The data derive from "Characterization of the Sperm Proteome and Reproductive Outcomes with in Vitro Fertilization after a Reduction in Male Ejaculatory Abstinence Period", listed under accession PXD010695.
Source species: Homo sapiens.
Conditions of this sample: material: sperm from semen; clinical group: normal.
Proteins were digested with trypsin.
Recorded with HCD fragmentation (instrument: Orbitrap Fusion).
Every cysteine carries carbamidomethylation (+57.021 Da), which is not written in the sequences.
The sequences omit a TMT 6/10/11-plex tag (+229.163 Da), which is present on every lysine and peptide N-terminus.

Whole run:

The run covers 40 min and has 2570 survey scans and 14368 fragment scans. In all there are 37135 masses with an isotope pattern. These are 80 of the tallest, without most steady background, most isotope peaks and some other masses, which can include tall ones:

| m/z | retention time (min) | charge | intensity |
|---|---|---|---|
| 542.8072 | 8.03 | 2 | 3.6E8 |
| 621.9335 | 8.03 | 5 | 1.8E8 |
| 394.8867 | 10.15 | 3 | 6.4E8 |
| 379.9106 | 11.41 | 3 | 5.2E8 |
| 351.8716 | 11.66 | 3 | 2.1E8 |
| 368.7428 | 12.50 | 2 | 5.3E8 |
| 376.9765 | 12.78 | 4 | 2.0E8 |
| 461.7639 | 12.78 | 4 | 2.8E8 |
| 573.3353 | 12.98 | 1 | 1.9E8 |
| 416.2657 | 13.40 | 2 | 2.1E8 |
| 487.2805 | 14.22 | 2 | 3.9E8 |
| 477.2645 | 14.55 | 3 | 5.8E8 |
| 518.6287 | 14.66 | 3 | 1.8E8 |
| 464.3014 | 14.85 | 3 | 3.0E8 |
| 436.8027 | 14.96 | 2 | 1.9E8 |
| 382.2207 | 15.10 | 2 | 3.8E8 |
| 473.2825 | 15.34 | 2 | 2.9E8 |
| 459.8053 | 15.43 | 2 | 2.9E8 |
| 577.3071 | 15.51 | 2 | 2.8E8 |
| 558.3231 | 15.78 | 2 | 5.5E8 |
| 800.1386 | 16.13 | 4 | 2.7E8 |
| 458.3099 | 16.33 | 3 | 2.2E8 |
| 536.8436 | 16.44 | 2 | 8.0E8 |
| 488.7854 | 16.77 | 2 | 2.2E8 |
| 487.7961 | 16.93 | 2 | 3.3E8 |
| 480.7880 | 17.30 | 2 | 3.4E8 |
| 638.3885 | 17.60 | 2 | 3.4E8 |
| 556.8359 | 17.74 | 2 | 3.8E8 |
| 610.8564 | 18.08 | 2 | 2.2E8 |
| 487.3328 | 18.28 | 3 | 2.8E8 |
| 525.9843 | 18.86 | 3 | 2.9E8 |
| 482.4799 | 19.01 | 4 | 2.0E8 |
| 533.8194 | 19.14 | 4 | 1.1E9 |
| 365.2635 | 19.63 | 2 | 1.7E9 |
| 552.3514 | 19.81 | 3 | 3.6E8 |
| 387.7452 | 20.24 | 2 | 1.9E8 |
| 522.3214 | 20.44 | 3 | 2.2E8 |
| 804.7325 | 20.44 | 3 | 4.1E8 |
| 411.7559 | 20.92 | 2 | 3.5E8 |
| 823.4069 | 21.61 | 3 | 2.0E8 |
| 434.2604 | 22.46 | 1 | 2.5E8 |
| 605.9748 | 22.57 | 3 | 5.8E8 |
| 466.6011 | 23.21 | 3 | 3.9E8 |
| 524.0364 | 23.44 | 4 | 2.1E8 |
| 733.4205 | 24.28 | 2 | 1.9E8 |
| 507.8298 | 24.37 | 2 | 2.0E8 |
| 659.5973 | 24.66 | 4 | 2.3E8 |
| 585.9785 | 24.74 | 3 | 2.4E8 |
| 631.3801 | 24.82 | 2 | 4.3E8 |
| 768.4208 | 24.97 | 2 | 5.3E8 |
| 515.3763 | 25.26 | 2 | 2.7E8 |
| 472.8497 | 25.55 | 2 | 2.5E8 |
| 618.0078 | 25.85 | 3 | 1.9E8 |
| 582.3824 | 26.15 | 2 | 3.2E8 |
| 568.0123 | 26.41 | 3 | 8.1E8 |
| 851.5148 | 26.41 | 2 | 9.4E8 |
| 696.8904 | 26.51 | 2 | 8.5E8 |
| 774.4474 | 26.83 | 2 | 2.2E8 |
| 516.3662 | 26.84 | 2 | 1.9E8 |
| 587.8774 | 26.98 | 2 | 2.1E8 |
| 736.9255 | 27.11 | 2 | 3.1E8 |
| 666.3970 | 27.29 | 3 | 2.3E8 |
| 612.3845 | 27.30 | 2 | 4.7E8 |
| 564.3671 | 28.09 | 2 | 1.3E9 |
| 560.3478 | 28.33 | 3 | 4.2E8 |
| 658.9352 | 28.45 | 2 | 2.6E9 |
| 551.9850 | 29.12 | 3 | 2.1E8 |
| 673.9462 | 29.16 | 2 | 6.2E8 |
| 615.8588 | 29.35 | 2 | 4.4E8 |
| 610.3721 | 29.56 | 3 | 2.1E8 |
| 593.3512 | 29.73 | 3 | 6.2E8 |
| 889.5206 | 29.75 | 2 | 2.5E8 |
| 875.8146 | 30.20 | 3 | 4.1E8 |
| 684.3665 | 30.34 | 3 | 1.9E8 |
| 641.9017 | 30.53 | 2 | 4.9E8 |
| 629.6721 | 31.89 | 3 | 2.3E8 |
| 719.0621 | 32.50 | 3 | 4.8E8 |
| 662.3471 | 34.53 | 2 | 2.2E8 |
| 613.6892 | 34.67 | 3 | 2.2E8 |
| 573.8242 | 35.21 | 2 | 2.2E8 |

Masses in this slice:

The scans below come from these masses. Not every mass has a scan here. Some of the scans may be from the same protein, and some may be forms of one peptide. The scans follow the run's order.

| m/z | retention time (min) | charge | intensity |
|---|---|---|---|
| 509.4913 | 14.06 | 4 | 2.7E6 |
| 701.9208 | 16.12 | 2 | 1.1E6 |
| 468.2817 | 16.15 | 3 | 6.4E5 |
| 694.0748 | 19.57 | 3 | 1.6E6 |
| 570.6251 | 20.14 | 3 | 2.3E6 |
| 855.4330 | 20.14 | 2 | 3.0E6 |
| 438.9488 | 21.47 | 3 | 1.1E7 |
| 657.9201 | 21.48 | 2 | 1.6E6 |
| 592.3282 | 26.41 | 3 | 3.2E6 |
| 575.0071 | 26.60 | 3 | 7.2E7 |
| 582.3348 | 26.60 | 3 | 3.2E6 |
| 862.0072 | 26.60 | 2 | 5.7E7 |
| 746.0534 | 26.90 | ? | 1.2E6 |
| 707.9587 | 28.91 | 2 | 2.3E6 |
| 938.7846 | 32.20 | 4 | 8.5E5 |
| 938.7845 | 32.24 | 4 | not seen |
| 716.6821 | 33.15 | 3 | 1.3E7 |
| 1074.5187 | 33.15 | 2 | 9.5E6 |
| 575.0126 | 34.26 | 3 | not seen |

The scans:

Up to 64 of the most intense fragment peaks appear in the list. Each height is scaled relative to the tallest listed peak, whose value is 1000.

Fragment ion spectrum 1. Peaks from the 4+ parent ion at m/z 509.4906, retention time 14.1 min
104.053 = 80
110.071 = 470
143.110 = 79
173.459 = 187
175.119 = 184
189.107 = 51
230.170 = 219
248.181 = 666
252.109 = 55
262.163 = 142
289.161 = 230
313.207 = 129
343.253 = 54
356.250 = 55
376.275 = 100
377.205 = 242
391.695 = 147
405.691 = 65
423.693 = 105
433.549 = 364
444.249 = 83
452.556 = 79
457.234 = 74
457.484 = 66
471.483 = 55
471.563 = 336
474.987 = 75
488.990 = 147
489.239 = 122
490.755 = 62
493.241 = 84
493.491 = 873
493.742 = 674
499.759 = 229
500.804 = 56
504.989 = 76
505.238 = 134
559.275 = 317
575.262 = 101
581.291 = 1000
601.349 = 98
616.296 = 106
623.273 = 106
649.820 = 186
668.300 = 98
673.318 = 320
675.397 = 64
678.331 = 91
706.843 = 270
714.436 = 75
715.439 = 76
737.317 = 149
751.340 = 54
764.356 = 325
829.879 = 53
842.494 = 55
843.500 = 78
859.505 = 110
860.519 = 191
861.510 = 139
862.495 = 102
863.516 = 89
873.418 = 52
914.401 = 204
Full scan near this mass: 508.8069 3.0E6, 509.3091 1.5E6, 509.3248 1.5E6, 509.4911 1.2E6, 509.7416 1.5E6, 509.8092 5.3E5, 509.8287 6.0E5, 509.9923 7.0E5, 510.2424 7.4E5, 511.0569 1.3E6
Identified fragments: none
Top candidate: no reliable match

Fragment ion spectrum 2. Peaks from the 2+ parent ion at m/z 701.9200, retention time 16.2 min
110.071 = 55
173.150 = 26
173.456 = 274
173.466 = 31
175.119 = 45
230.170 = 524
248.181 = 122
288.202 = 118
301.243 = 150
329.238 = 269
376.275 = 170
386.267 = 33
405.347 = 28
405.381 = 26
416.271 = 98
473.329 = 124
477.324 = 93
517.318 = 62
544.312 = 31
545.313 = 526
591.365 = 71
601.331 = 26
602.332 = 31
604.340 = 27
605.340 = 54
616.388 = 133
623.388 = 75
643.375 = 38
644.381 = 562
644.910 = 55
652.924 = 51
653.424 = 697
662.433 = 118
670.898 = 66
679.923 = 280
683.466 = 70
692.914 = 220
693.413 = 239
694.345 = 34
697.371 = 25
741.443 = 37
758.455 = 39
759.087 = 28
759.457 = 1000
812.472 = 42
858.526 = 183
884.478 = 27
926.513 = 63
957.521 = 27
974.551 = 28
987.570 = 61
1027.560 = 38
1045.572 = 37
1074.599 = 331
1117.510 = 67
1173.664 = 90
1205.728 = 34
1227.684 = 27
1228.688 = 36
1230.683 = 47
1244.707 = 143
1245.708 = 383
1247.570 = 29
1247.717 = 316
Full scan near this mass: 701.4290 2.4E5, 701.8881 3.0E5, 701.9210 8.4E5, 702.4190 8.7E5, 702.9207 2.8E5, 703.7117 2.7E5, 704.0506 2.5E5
Identified fragments:
376.275 y1 +K
477.324 y2 +T
591.365 y3 +N
759.457 y5 +PA
858.526 y6 +V
987.570 y7 +E
1074.599 y8 +S
329.238 b1 +V
416.271 b2 +S
545.313 b3 +E
644.381 b4 +V
812.472 b6 +PA
926.513 b7 +N
1027.560 b8 +T
301.243 a1
517.318 a3
616.388 a4
692.914 parent-H2O 2+
230.170 cleaved tag
693.413 parent-H2O 2+ isotope
Top candidate: VSEVPANTK
Conf.: 99%
Protein: Dynein axonemal heavy chain 3 (DNAH3, Q8TD57)

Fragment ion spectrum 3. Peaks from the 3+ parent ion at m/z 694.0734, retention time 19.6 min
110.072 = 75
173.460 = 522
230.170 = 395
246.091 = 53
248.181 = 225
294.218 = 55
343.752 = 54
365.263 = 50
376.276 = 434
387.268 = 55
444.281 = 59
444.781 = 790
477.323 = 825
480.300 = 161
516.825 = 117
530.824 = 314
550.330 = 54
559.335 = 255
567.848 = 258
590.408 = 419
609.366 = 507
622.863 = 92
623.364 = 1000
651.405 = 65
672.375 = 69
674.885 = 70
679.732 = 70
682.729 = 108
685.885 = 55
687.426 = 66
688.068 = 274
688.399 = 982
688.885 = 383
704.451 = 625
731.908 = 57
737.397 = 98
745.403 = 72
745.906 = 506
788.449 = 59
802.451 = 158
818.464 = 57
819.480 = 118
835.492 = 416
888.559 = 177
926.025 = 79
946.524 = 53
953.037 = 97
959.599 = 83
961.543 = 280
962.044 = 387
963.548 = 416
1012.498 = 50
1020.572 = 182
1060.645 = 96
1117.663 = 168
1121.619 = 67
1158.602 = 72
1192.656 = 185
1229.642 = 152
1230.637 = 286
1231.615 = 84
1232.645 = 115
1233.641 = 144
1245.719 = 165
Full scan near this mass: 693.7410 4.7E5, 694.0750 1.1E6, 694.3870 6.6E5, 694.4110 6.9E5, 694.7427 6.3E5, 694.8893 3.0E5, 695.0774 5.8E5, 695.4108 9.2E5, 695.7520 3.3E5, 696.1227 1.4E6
Identified fragments:
376.276 y1 +K
477.323 y2 +T
590.408 y3 +L
704.451 y4 +N
835.492 y5 +M
963.548 y6 +Q
1020.572 y7 +G
1121.619 y8 +T
1192.656 y9 +A
294.218 b1 2+ +K
343.752 b2 2+ +V
387.268 b3 2+ +S
888.559 b4 +D
444.781 b4 2+
959.599 b5 +A
480.300 b5 2+
1060.645 b6 +T
530.824 b6 2+
1117.663 b7 +G
559.335 b7 2+
1245.719 b8 +Q
623.364 b8 2+
688.885 b9 2+ +M
745.906 b10 2+ +N
802.451 b11 2+ +L
687.426 y4-NH3
818.464 y5-NH3
946.524 y6-NH3
550.330 b7-H2O 2+
737.397 b10-NH3 2+
688.068 parent-H2O 3+
688.399 parent-NH3 3+
246.091 MN internal
230.170 cleaved tag
Top candidate: KVSDATGQMNLTK
Conf.: 99%
Protein: Macrophage-capping protein (CAPG, P40121)

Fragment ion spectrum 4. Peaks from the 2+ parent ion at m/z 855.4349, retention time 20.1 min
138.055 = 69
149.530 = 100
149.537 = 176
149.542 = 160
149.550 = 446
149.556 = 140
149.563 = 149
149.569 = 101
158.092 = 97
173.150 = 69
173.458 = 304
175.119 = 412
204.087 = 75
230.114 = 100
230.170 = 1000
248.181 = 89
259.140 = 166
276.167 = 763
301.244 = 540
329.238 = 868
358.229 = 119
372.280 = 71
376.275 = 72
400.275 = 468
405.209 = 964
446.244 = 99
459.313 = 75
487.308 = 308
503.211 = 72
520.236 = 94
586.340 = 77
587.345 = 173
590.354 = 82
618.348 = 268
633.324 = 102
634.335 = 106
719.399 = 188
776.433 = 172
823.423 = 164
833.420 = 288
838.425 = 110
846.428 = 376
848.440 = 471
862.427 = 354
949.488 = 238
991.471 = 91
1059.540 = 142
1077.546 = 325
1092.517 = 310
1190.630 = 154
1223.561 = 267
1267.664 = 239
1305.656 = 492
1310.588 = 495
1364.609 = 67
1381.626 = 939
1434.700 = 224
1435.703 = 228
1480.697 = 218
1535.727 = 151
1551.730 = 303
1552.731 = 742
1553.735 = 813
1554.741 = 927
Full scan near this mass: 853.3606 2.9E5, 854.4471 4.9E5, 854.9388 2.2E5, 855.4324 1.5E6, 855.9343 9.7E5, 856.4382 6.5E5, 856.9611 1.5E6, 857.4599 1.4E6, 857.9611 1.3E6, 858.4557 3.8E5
Identified fragments:
175.119 y1 +R
276.167 y2 +T
405.209 y3 +E
520.236 y4 +D
633.324 y5 +I
862.427 y7 +TQ
991.471 y8 +E
1092.517 y9 +T
1223.561 y10 +M
1310.588 y11 +S
1381.626 y12 +A
329.238 b1 +V
400.275 b2 +A
487.308 b3 +S
618.348 b4 +M
719.399 b5 +T
848.440 b6 +E
949.488 b7 +T
1077.546 b8 +Q
1190.630 b9 +I
1305.656 b10 +D
1434.700 b11 +E
158.092 y1-NH3
259.140 y2-NH3
503.211 y4-NH3
1364.609 y12-NH3
1059.540 b8-H2O
301.244 a1
372.280 a2
459.313 a3
590.354 a4
846.428 parent-H2O 2+
230.114 TQ internal
230.170 cleaved tag
1435.703 b11 isotope
Top candidate: VASMTETQIDETR
Conf.: 99%
Protein: Dynein axonemal heavy chain 3 (DNAH3, Q8TD57)

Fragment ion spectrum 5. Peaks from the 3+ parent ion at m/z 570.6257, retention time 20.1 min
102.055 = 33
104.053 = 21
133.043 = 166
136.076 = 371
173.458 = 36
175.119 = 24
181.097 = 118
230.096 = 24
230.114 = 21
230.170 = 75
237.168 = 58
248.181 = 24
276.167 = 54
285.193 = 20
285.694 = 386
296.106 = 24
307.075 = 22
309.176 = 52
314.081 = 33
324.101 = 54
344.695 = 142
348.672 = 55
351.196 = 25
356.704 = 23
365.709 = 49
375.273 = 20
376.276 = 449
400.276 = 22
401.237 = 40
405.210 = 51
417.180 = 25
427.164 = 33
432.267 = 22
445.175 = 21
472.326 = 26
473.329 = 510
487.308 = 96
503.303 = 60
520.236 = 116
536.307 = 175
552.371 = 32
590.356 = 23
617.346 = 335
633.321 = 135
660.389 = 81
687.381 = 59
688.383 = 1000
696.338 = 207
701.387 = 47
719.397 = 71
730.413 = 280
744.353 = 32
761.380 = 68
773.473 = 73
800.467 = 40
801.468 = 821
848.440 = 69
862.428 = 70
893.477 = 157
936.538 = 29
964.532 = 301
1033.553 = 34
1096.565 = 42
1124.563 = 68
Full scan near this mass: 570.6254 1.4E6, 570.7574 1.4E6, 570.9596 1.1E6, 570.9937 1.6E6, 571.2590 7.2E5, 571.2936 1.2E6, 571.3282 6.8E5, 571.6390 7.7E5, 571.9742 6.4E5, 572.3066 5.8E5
The same neutral mass as scan 4, at another charge and at about the same time. Shared peaks include scan 4's b5, b6, y1, y2, y3, y4, y5 and y7.
Identified fragments:
175.119 y1 +R
276.167 y2 +T
405.210 y3 +E
520.236 y4 +D
633.321 y5 +I
761.380 y6 +Q
862.428 y7 +T
400.276 b2 +VA
487.308 b3 +S
719.397 b5 +MT
848.440 b6 +E
744.353 y6-NH3
701.387 b5-H2O
102.055 immonium E
104.053 immonium M
230.170 cleaved tag
Top candidate: VASMTETQIDETR
Conf.: 90%
Protein: Dynein axonemal heavy chain 3 (DNAH3, Q8TD57)

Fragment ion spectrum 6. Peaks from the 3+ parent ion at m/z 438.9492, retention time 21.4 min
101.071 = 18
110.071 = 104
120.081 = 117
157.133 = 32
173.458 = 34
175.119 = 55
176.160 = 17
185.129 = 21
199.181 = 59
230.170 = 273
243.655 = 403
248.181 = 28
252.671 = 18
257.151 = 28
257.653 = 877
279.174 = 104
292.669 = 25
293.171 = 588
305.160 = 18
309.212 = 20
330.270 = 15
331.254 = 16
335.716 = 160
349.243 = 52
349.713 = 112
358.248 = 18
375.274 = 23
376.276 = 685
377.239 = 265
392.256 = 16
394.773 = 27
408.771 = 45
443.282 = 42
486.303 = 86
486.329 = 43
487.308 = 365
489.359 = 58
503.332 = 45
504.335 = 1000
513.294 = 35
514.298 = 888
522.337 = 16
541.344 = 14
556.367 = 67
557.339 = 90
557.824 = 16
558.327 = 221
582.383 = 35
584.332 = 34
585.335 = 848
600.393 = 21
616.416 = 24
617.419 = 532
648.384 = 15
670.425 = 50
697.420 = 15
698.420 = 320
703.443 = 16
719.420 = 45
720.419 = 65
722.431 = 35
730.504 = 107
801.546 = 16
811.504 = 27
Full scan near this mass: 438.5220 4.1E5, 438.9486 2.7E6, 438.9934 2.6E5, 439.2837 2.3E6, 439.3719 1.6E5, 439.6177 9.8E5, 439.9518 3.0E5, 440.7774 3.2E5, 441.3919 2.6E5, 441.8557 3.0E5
Identified fragments:
376.276 y1 +K
504.335 y2 +Q
252.671 y2 2+
617.419 y3 +I
309.212 y3 2+
730.504 y4 +L
801.546 y5 +A
377.239 b1 +F
514.298 b2 +H
257.653 b2 2+
585.335 b3 +A
293.171 b3 2+
698.420 b4 +L
349.713 b4 2+
811.504 b5 +I
487.308 y2-NH3
600.393 y3-NH3
349.243 a1
486.303 a2
557.339 a3
670.425 a4
157.133 AL-CO internal
185.129 AL internal
101.071 immonium Q
110.071 immonium H
120.081 immonium F
230.170 cleaved tag
Top candidate: FHALIQK
Conf.: 99%
Protein: Ubiquitin carboxyl-terminal hydrolase MINDY-3 (MINDY3, Q9H8M7)

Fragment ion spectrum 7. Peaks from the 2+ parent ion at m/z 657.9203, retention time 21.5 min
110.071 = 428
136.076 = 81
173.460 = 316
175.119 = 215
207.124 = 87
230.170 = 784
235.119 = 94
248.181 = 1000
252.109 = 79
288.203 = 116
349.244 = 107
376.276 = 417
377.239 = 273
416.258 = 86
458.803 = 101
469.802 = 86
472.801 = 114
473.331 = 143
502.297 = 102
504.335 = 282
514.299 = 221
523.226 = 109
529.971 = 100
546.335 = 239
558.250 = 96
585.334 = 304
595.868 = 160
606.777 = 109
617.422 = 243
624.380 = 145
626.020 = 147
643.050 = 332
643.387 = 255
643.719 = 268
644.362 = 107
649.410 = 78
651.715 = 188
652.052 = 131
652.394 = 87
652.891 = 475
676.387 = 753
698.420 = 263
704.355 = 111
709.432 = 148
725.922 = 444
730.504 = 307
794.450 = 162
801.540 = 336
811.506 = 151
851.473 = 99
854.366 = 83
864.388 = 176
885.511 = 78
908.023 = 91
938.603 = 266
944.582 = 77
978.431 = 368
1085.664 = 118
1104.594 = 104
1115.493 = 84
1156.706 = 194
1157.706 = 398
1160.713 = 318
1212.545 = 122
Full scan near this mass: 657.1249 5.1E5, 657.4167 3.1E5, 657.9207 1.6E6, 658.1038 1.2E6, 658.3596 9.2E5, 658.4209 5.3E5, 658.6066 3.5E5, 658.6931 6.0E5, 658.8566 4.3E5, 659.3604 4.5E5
Same neutral mass as scan 6, in a different charge state and at about the same time. Shared peaks include scan 6's b3, b4, b5, y1, y2, y3, y4 and y5.
Identified fragments:
376.276 y1 +K
504.335 y2 +Q
617.422 y3 +I
730.504 y4 +L
801.540 y5 +A
938.603 y6 +H
469.802 y6 2+
377.239 b1 +F
514.299 b2 +H
585.334 b3 +A
698.420 b4 +L
811.506 b5 +I
349.244 a1
649.410 parent-NH3 2+
110.071 immonium H
230.170 cleaved tag
Top candidate: FHALIQK
Conf.: 99%
Protein: Ubiquitin carboxyl-terminal hydrolase MINDY-3 (MINDY3, Q9H8M7)

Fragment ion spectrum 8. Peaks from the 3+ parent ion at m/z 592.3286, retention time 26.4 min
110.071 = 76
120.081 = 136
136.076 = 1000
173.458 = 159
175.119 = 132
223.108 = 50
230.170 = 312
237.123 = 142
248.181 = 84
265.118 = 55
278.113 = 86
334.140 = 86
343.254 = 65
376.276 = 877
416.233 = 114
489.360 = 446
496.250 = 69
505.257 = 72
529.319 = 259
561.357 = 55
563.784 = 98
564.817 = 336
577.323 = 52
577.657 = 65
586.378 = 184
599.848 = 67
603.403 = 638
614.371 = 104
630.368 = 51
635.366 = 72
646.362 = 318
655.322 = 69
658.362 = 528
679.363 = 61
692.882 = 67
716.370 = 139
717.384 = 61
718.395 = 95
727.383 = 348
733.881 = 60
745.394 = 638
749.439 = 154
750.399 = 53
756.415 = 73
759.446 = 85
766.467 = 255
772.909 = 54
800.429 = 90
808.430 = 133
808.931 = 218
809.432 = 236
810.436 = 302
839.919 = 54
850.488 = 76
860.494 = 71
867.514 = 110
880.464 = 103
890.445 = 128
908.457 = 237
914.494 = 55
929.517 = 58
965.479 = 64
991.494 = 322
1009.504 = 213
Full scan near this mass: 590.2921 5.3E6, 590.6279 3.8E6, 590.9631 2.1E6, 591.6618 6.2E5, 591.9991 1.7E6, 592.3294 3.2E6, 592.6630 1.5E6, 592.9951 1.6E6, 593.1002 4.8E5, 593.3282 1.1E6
Identified fragments: none
Top candidate: no peptide assigned

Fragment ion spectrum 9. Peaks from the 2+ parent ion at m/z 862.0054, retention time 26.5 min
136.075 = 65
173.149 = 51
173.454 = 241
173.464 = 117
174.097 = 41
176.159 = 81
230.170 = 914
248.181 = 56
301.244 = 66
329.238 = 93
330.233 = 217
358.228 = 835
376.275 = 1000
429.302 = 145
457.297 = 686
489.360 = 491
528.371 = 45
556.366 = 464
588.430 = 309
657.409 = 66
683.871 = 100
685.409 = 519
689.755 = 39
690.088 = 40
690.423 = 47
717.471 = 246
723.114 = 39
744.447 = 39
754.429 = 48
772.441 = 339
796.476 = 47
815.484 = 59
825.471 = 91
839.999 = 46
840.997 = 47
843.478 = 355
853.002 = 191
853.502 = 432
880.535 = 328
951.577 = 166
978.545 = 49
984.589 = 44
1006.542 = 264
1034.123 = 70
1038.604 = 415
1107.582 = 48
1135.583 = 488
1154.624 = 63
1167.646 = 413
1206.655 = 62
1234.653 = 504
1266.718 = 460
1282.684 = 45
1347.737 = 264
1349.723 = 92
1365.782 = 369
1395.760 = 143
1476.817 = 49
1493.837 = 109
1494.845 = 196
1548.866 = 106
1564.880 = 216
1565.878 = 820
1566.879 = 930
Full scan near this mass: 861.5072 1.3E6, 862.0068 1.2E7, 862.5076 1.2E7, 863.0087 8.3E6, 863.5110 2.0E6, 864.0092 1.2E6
Identified fragments:
376.275 y1 +K
489.360 y2 +I
588.430 y3 +V
717.471 y4 +E
880.535 y5 +Y
951.577 y6 +A
1038.604 y7 +S
1167.646 y8 +E
1266.718 y9 +V
1365.782 y10 +V
358.228 b1 +Q
457.297 b2 +V
556.366 b3 +V
685.409 b4 +E
772.441 b5 +S
843.478 b6 +A
1006.542 b7 +Y
1135.583 b8 +E
1234.653 b9 +V
1347.737 b10 +I
754.429 b5-H2O
825.471 b6-H2O
330.233 a1
429.302 a2
528.371 a3
657.409 a4
744.447 a5
815.484 a6
978.545 a7
1107.582 a8
1206.655 a9
853.002 parent-H2O 2+
136.075 immonium Y
230.170 cleaved tag
Top candidate: QVVESAYEVIK
Conf.: 99%
Protein: Isoform 3 of L-lactate dehydrogenase A chain (LDHA, P00338-3) (or a close relative)

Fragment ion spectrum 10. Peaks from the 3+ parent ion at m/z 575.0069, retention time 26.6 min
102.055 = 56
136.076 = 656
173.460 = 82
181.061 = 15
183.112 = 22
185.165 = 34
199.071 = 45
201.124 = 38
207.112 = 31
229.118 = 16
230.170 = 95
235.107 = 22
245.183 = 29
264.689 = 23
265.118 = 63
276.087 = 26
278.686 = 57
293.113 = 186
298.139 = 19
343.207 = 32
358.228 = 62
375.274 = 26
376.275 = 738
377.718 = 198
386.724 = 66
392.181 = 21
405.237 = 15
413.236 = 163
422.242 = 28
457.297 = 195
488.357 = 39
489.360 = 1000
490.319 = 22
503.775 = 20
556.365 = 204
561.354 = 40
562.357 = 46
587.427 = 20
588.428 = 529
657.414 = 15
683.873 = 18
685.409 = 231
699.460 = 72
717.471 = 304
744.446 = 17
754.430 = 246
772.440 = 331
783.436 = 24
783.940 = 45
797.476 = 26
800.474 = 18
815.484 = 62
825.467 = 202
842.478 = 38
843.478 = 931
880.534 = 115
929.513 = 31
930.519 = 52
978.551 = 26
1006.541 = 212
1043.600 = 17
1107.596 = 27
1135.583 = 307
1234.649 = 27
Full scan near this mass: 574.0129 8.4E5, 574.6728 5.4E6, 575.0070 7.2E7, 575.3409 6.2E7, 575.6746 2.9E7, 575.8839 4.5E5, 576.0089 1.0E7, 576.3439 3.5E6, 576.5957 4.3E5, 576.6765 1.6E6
Same neutral mass as scan 9, in a different charge state and at about the same time. Recurring here: that scan's b7, b8, b9, y1, y2, y3, y4 and y5.
Identified fragments:
376.275 y1 +K
489.360 y2 +I
245.183 y2 2+
588.428 y3 +V
717.471 y4 +E
880.534 y5 +Y
358.228 b1 +Q
457.297 b2 +V
556.365 b3 +V
685.409 b4 +E
772.440 b5 +S
843.478 b6 +A
1006.541 b7 +Y
1135.583 b8 +E
1234.649 b9 +V
699.460 y4-H2O
754.430 b5-H2O
825.467 b6-H2O
657.414 a4
744.446 a5
815.484 a6
978.551 a7
1107.596 a8
201.124 VE-CO internal
207.112 AY-CO internal
229.118 VE internal
235.107 AY internal
265.118 YE-CO internal
293.113 YE internal
392.181 YEV internal
102.055 immonium E
136.076 immonium Y
230.170 cleaved tag
Top candidate: QVVESAYEVIK
Conf.: 99%
Protein: Isoform 3 of L-lactate dehydrogenase A chain (LDHA, P00338-3) (or a close relative)

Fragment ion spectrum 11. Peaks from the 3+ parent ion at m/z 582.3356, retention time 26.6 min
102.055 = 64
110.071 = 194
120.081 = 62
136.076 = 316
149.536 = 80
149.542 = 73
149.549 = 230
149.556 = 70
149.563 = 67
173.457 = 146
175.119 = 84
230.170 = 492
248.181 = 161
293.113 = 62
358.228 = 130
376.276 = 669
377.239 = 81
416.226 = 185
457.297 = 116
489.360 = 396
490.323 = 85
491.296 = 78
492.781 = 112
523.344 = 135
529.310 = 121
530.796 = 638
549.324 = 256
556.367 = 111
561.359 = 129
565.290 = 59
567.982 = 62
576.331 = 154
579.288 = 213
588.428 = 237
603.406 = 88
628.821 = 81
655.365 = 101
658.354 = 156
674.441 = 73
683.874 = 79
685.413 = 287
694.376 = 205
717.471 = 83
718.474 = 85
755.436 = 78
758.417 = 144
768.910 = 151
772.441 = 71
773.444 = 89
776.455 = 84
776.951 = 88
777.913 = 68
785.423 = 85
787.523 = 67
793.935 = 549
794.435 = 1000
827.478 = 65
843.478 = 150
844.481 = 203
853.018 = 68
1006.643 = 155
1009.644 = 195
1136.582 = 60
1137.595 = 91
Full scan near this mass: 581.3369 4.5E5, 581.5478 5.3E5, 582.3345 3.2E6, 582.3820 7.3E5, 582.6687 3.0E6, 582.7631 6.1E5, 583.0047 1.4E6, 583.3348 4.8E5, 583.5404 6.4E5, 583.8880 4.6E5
Identified fragments: none
Top candidate: unknown

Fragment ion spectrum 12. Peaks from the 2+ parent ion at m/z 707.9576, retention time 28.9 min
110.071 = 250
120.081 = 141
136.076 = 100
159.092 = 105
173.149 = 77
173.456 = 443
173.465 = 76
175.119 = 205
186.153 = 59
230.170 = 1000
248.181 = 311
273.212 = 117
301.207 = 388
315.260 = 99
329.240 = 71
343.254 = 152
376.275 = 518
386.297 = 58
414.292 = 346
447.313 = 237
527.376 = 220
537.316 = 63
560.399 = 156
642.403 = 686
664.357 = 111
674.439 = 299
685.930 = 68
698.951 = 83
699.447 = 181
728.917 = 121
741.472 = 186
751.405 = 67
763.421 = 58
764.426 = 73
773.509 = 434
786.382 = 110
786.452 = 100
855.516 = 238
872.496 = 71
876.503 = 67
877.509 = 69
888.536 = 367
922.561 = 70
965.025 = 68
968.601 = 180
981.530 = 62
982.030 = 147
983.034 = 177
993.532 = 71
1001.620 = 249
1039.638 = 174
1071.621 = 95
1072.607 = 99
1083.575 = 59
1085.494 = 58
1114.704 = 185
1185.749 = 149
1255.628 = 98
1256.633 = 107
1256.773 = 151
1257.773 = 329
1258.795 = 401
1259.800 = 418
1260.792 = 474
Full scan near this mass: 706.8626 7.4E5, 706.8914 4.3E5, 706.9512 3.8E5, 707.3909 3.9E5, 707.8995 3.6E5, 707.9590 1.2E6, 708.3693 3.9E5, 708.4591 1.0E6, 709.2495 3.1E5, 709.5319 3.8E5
Identified fragments:
376.275 y1 +K
447.313 y2 +A
560.399 y3 +L
674.439 y4 +N
773.509 y5 +V
888.536 y6 +D
1001.620 y7 +L
1114.704 y8 +L
301.207 b1 +A
414.292 b2 +L
527.376 b3 +L
642.403 b4 +D
741.472 b5 +V
855.516 b6 +N
968.601 b7 +L
1039.638 b8 +A
273.212 a1
386.297 a2
698.951 parent-H2O 2+
699.447 parent-NH3 2+
230.170 cleaved tag
Top candidate: ALLDVNLAK
Conf.: 99%
Protein: Dynein axonemal heavy chain 3 (DNAH3, Q8TD57)

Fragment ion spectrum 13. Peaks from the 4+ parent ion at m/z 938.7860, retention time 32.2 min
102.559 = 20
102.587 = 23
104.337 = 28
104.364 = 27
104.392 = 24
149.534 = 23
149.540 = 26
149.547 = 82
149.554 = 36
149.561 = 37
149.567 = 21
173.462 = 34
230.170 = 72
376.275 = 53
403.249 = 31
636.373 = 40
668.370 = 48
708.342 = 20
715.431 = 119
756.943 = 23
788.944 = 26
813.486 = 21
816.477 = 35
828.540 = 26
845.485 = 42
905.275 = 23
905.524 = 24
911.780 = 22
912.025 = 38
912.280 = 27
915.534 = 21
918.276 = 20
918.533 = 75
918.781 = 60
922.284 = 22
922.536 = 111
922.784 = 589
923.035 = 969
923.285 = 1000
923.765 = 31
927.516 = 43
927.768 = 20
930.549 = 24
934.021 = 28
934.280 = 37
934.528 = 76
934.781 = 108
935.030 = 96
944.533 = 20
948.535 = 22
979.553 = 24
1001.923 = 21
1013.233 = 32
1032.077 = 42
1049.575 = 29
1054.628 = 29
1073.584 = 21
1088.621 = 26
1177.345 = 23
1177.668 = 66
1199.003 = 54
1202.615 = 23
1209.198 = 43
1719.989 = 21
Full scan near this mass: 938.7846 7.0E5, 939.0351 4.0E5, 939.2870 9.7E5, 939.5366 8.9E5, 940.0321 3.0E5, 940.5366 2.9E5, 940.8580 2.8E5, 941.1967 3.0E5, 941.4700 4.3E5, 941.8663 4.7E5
Identified fragments:
376.275 y1 +K
715.431 y4 +PQN
816.477 y5 +T
944.533 y6 +Q
1073.584 y7 +E
1202.615 y8 +E
1032.077 y13 2+
1088.621 y14 2+ +I
1209.198 y16 2+ +QL
668.370 b8 2+
788.944 b10 2+ +QL
845.485 b11 2+ +I
979.553 b19 3+
1013.233 b20 3+ +T
927.516 y6-NH3
403.249 a2
922.784 parent-CH4SO 4+
934.280 parent-H2O 4+
934.528 parent-NH3 4+
230.170 cleaved tag
923.035 parent-CH4SO 4+ isotope
923.285 parent-CH4SO 4+ 2nd isotope
934.781 parent-NH3 4+ isotope
935.030 parent-NH3 4+ 2nd isotope
Top candidate: SNM[Oxidation]ATLKDQLIYNLLKEEQTPQNK
Conf.: 90%
Protein: Isoform 3 of L-lactate dehydrogenase A chain (LDHA, P00338-3)

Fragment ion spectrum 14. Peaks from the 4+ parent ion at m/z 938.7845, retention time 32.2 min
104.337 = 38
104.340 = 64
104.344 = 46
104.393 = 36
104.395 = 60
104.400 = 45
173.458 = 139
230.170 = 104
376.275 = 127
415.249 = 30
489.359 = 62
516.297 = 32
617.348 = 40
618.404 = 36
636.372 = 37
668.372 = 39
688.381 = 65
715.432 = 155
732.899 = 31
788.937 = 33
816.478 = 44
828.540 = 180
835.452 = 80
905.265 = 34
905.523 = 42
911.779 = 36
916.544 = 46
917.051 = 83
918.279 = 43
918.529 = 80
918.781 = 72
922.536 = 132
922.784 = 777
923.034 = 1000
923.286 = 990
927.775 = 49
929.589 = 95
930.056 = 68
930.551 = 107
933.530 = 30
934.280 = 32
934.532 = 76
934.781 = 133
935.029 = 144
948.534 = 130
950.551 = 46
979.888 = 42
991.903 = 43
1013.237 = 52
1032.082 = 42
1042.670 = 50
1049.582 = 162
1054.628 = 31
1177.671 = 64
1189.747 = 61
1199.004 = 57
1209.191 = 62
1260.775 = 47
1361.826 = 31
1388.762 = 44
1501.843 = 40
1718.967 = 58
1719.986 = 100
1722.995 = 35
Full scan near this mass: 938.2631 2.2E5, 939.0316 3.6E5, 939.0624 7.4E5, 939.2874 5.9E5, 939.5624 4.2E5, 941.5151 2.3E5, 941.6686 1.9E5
The same precursor as scan 13 and at about the same time. The peaks in common include scan 13's b8 2+, b10 2+, b20 3+, y1, y4, y5, y13 2+ and y16 2+.
Identified fragments:
376.275 y1 +K
715.432 y4 +PQN
816.478 y5 +T
950.551 y12 2+
1032.082 y13 2+ +Y
1209.191 y16 2+ +QLI
668.372 b8 2+
788.937 b10 2+ +QL
1013.237 b20 3+
922.784 parent-CH4SO 4+
934.280 parent-H2O 4+
934.532 parent-NH3 4+
230.170 cleaved tag
923.034 parent-CH4SO 4+ isotope
923.286 parent-CH4SO 4+ 2nd isotope
934.781 parent-NH3 4+ isotope
935.029 parent-NH3 4+ 2nd isotope
Top candidate: SNM[Oxidation]ATLKDQLIYNLLKEEQTPQNK
Conf.: 90%
Protein: Isoform 3 of L-lactate dehydrogenase A chain (LDHA, P00338-3)
Probable co-eluting peptide: ANTTAFLTPLEIK/2 at m/z 939.07, with b2 415.249, y2 489.359, b3 516.297, b4 617.348, y3 618.404, b5 688.381, y5 828.540, b6 835.452, y6 929.589, b7 948.534, y7 1042.670, b8 1049.582, y8 1189.747, y9 1260.775, y10 1361.826, b11 1388.762, b12 1501.843

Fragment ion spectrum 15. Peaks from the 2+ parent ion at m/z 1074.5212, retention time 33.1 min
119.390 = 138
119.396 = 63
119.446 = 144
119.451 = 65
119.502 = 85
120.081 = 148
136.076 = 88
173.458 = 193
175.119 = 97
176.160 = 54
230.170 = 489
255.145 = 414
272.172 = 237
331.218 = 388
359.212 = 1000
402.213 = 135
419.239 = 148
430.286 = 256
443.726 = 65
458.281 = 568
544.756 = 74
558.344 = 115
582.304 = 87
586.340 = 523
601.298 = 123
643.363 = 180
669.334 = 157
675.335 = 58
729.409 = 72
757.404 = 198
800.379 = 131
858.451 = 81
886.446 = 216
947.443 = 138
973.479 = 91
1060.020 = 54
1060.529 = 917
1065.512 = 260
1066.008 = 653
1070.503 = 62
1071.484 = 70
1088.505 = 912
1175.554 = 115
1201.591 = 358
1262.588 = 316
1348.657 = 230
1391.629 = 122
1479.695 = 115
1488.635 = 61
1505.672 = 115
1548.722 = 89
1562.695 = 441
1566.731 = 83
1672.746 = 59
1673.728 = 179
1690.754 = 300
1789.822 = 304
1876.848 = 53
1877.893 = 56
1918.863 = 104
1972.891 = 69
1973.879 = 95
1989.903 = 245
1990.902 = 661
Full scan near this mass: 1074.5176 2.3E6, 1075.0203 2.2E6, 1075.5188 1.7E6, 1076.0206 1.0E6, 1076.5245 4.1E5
Identified fragments:
175.119 y1 +R
272.172 y2 +P
419.239 y3 +F
582.304 y4 +Y
669.334 y5 +S
800.379 y6 +M
947.443 y7 +F
1060.529 y8 +L
1175.554 y9 +D
1262.588 y10 +S
1391.629 y11 +E
1505.672 y12 +N
1562.695 y13 +G
1690.754 y14 +Q
1789.822 y15 +V
359.212 b1 +E
458.281 b2 +V
586.340 b3 +Q
643.363 b4 +G
757.404 b5 +N
886.446 b6 +E
973.479 b7 +S
1088.505 b8 +D
1201.591 b9 +L
1348.657 b10 +F
1479.695 b11 +M
1566.731 b12 +S
1876.848 b14 +YF
255.145 y2-NH3
402.213 y3-NH3
1488.635 y12-NH3
1672.746 y14-H2O
1673.728 y14-NH3
1070.503 b8-H2O
1071.484 b8-NH3
1548.722 b12-H2O
331.218 a1
430.286 a2
558.344 a3
729.409 a5
858.451 a6
1065.512 parent-H2O 2+
1066.008 parent-NH3 2+
120.081 immonium F
136.076 immonium Y
230.170 cleaved tag
Top candidate: EVQGNESDLFMSYFPR
Conf.: 99%
Protein: Macrophage-capping protein (CAPG, P40121)

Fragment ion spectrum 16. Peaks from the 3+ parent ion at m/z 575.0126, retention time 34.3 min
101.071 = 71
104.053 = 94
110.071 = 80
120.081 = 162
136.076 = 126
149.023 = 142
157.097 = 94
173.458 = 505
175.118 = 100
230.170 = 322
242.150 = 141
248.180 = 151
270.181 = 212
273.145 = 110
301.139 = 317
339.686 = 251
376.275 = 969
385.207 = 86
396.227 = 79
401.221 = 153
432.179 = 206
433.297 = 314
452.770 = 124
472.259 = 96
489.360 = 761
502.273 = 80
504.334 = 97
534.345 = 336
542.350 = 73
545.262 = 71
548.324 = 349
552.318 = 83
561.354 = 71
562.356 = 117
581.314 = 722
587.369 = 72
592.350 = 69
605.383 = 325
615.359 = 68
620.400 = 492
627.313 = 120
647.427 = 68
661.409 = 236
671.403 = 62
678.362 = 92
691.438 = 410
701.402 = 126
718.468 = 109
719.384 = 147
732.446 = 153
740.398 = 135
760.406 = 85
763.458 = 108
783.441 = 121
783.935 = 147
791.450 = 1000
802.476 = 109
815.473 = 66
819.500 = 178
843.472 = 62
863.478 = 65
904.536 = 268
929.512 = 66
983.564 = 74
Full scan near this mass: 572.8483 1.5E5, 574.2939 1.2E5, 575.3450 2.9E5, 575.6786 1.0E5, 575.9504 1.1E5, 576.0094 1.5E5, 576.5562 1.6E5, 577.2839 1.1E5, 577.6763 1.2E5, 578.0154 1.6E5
Identified fragments:
376.275 y1 +K
489.360 y2 +L
620.400 y3 +M
691.438 y4 +A
819.500 y5 +Q
581.314 b3 +STY
678.362 b4 +P
791.450 b5 +L
904.536 b6 +L
802.476 y5-NH3
763.458 a5
242.150 LQ internal
101.071 immonium Q
104.053 immonium M
136.076 immonium Y
230.170 cleaved tag
Top candidate: STYPLLQAMLK
Conf.: 99%
Protein: Dynein axonemal heavy chain 3 (DNAH3, Q8TD57)

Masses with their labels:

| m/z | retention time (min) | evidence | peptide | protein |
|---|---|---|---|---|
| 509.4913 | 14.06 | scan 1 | unknown | - |
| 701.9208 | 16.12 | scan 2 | VSEVPANTK | DNAH3 |
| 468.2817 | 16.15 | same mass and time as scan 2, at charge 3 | VSEVPANTK | DNAH3 |
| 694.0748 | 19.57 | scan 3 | KVSDATGQMNLTK | CAPG |
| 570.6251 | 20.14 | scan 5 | VASMTETQIDETR | DNAH3 |
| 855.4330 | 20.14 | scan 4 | VASMTETQIDETR | DNAH3 |
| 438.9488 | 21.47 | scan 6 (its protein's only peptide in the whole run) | FHALIQK | MINDY3 (rests on one peptide) |
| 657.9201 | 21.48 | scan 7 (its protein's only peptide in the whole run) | FHALIQK | MINDY3 (rests on one peptide) |
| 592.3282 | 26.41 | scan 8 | unknown | - |
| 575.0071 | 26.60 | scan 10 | QVVESAYEVIK | LDHA (or a close relative) |
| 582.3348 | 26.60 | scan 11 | unknown | - |
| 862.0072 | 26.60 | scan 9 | QVVESAYEVIK | LDHA (or a close relative) |
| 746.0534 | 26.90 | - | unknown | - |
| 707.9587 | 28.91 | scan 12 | ALLDVNLAK | DNAH3 |
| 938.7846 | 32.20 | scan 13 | SNM[Oxidation]ATLKDQLIYNLLKEEQTPQNK | LDHA |
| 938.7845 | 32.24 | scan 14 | SNM[Oxidation]ATLKDQLIYNLLKEEQTPQNK | LDHA |
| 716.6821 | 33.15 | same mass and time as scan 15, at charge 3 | EVQGNESDLFMSYFPR | CAPG |
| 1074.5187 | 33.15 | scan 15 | EVQGNESDLFMSYFPR | CAPG |
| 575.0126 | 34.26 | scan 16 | STYPLLQAMLK | DNAH3 |

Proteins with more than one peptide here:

- Scans 2, 4, 5, 12 and 16: 4 peptides of Dynein axonemal heavy chain 3 (DNAH3, Q8TD57). These scans cover residues 712-720, 854-864, 1632-1640 and 3279-3291 of its 4116 residues.
- Scans 3 and 15: 2 peptides of Macrophage-capping protein (CAPG, P40121). These scans cover residues 97-112 and 253-265 of its 348 residues.
- Scans 9, 10, 13 and 14: 2 peptides of Isoform 3 of L-lactate dehydrogenase A chain (LDHA, P00338-3). These scans cover residues 28-51 and 262-272 of its 361 residues. 1 of the peptides could also come from a close relative.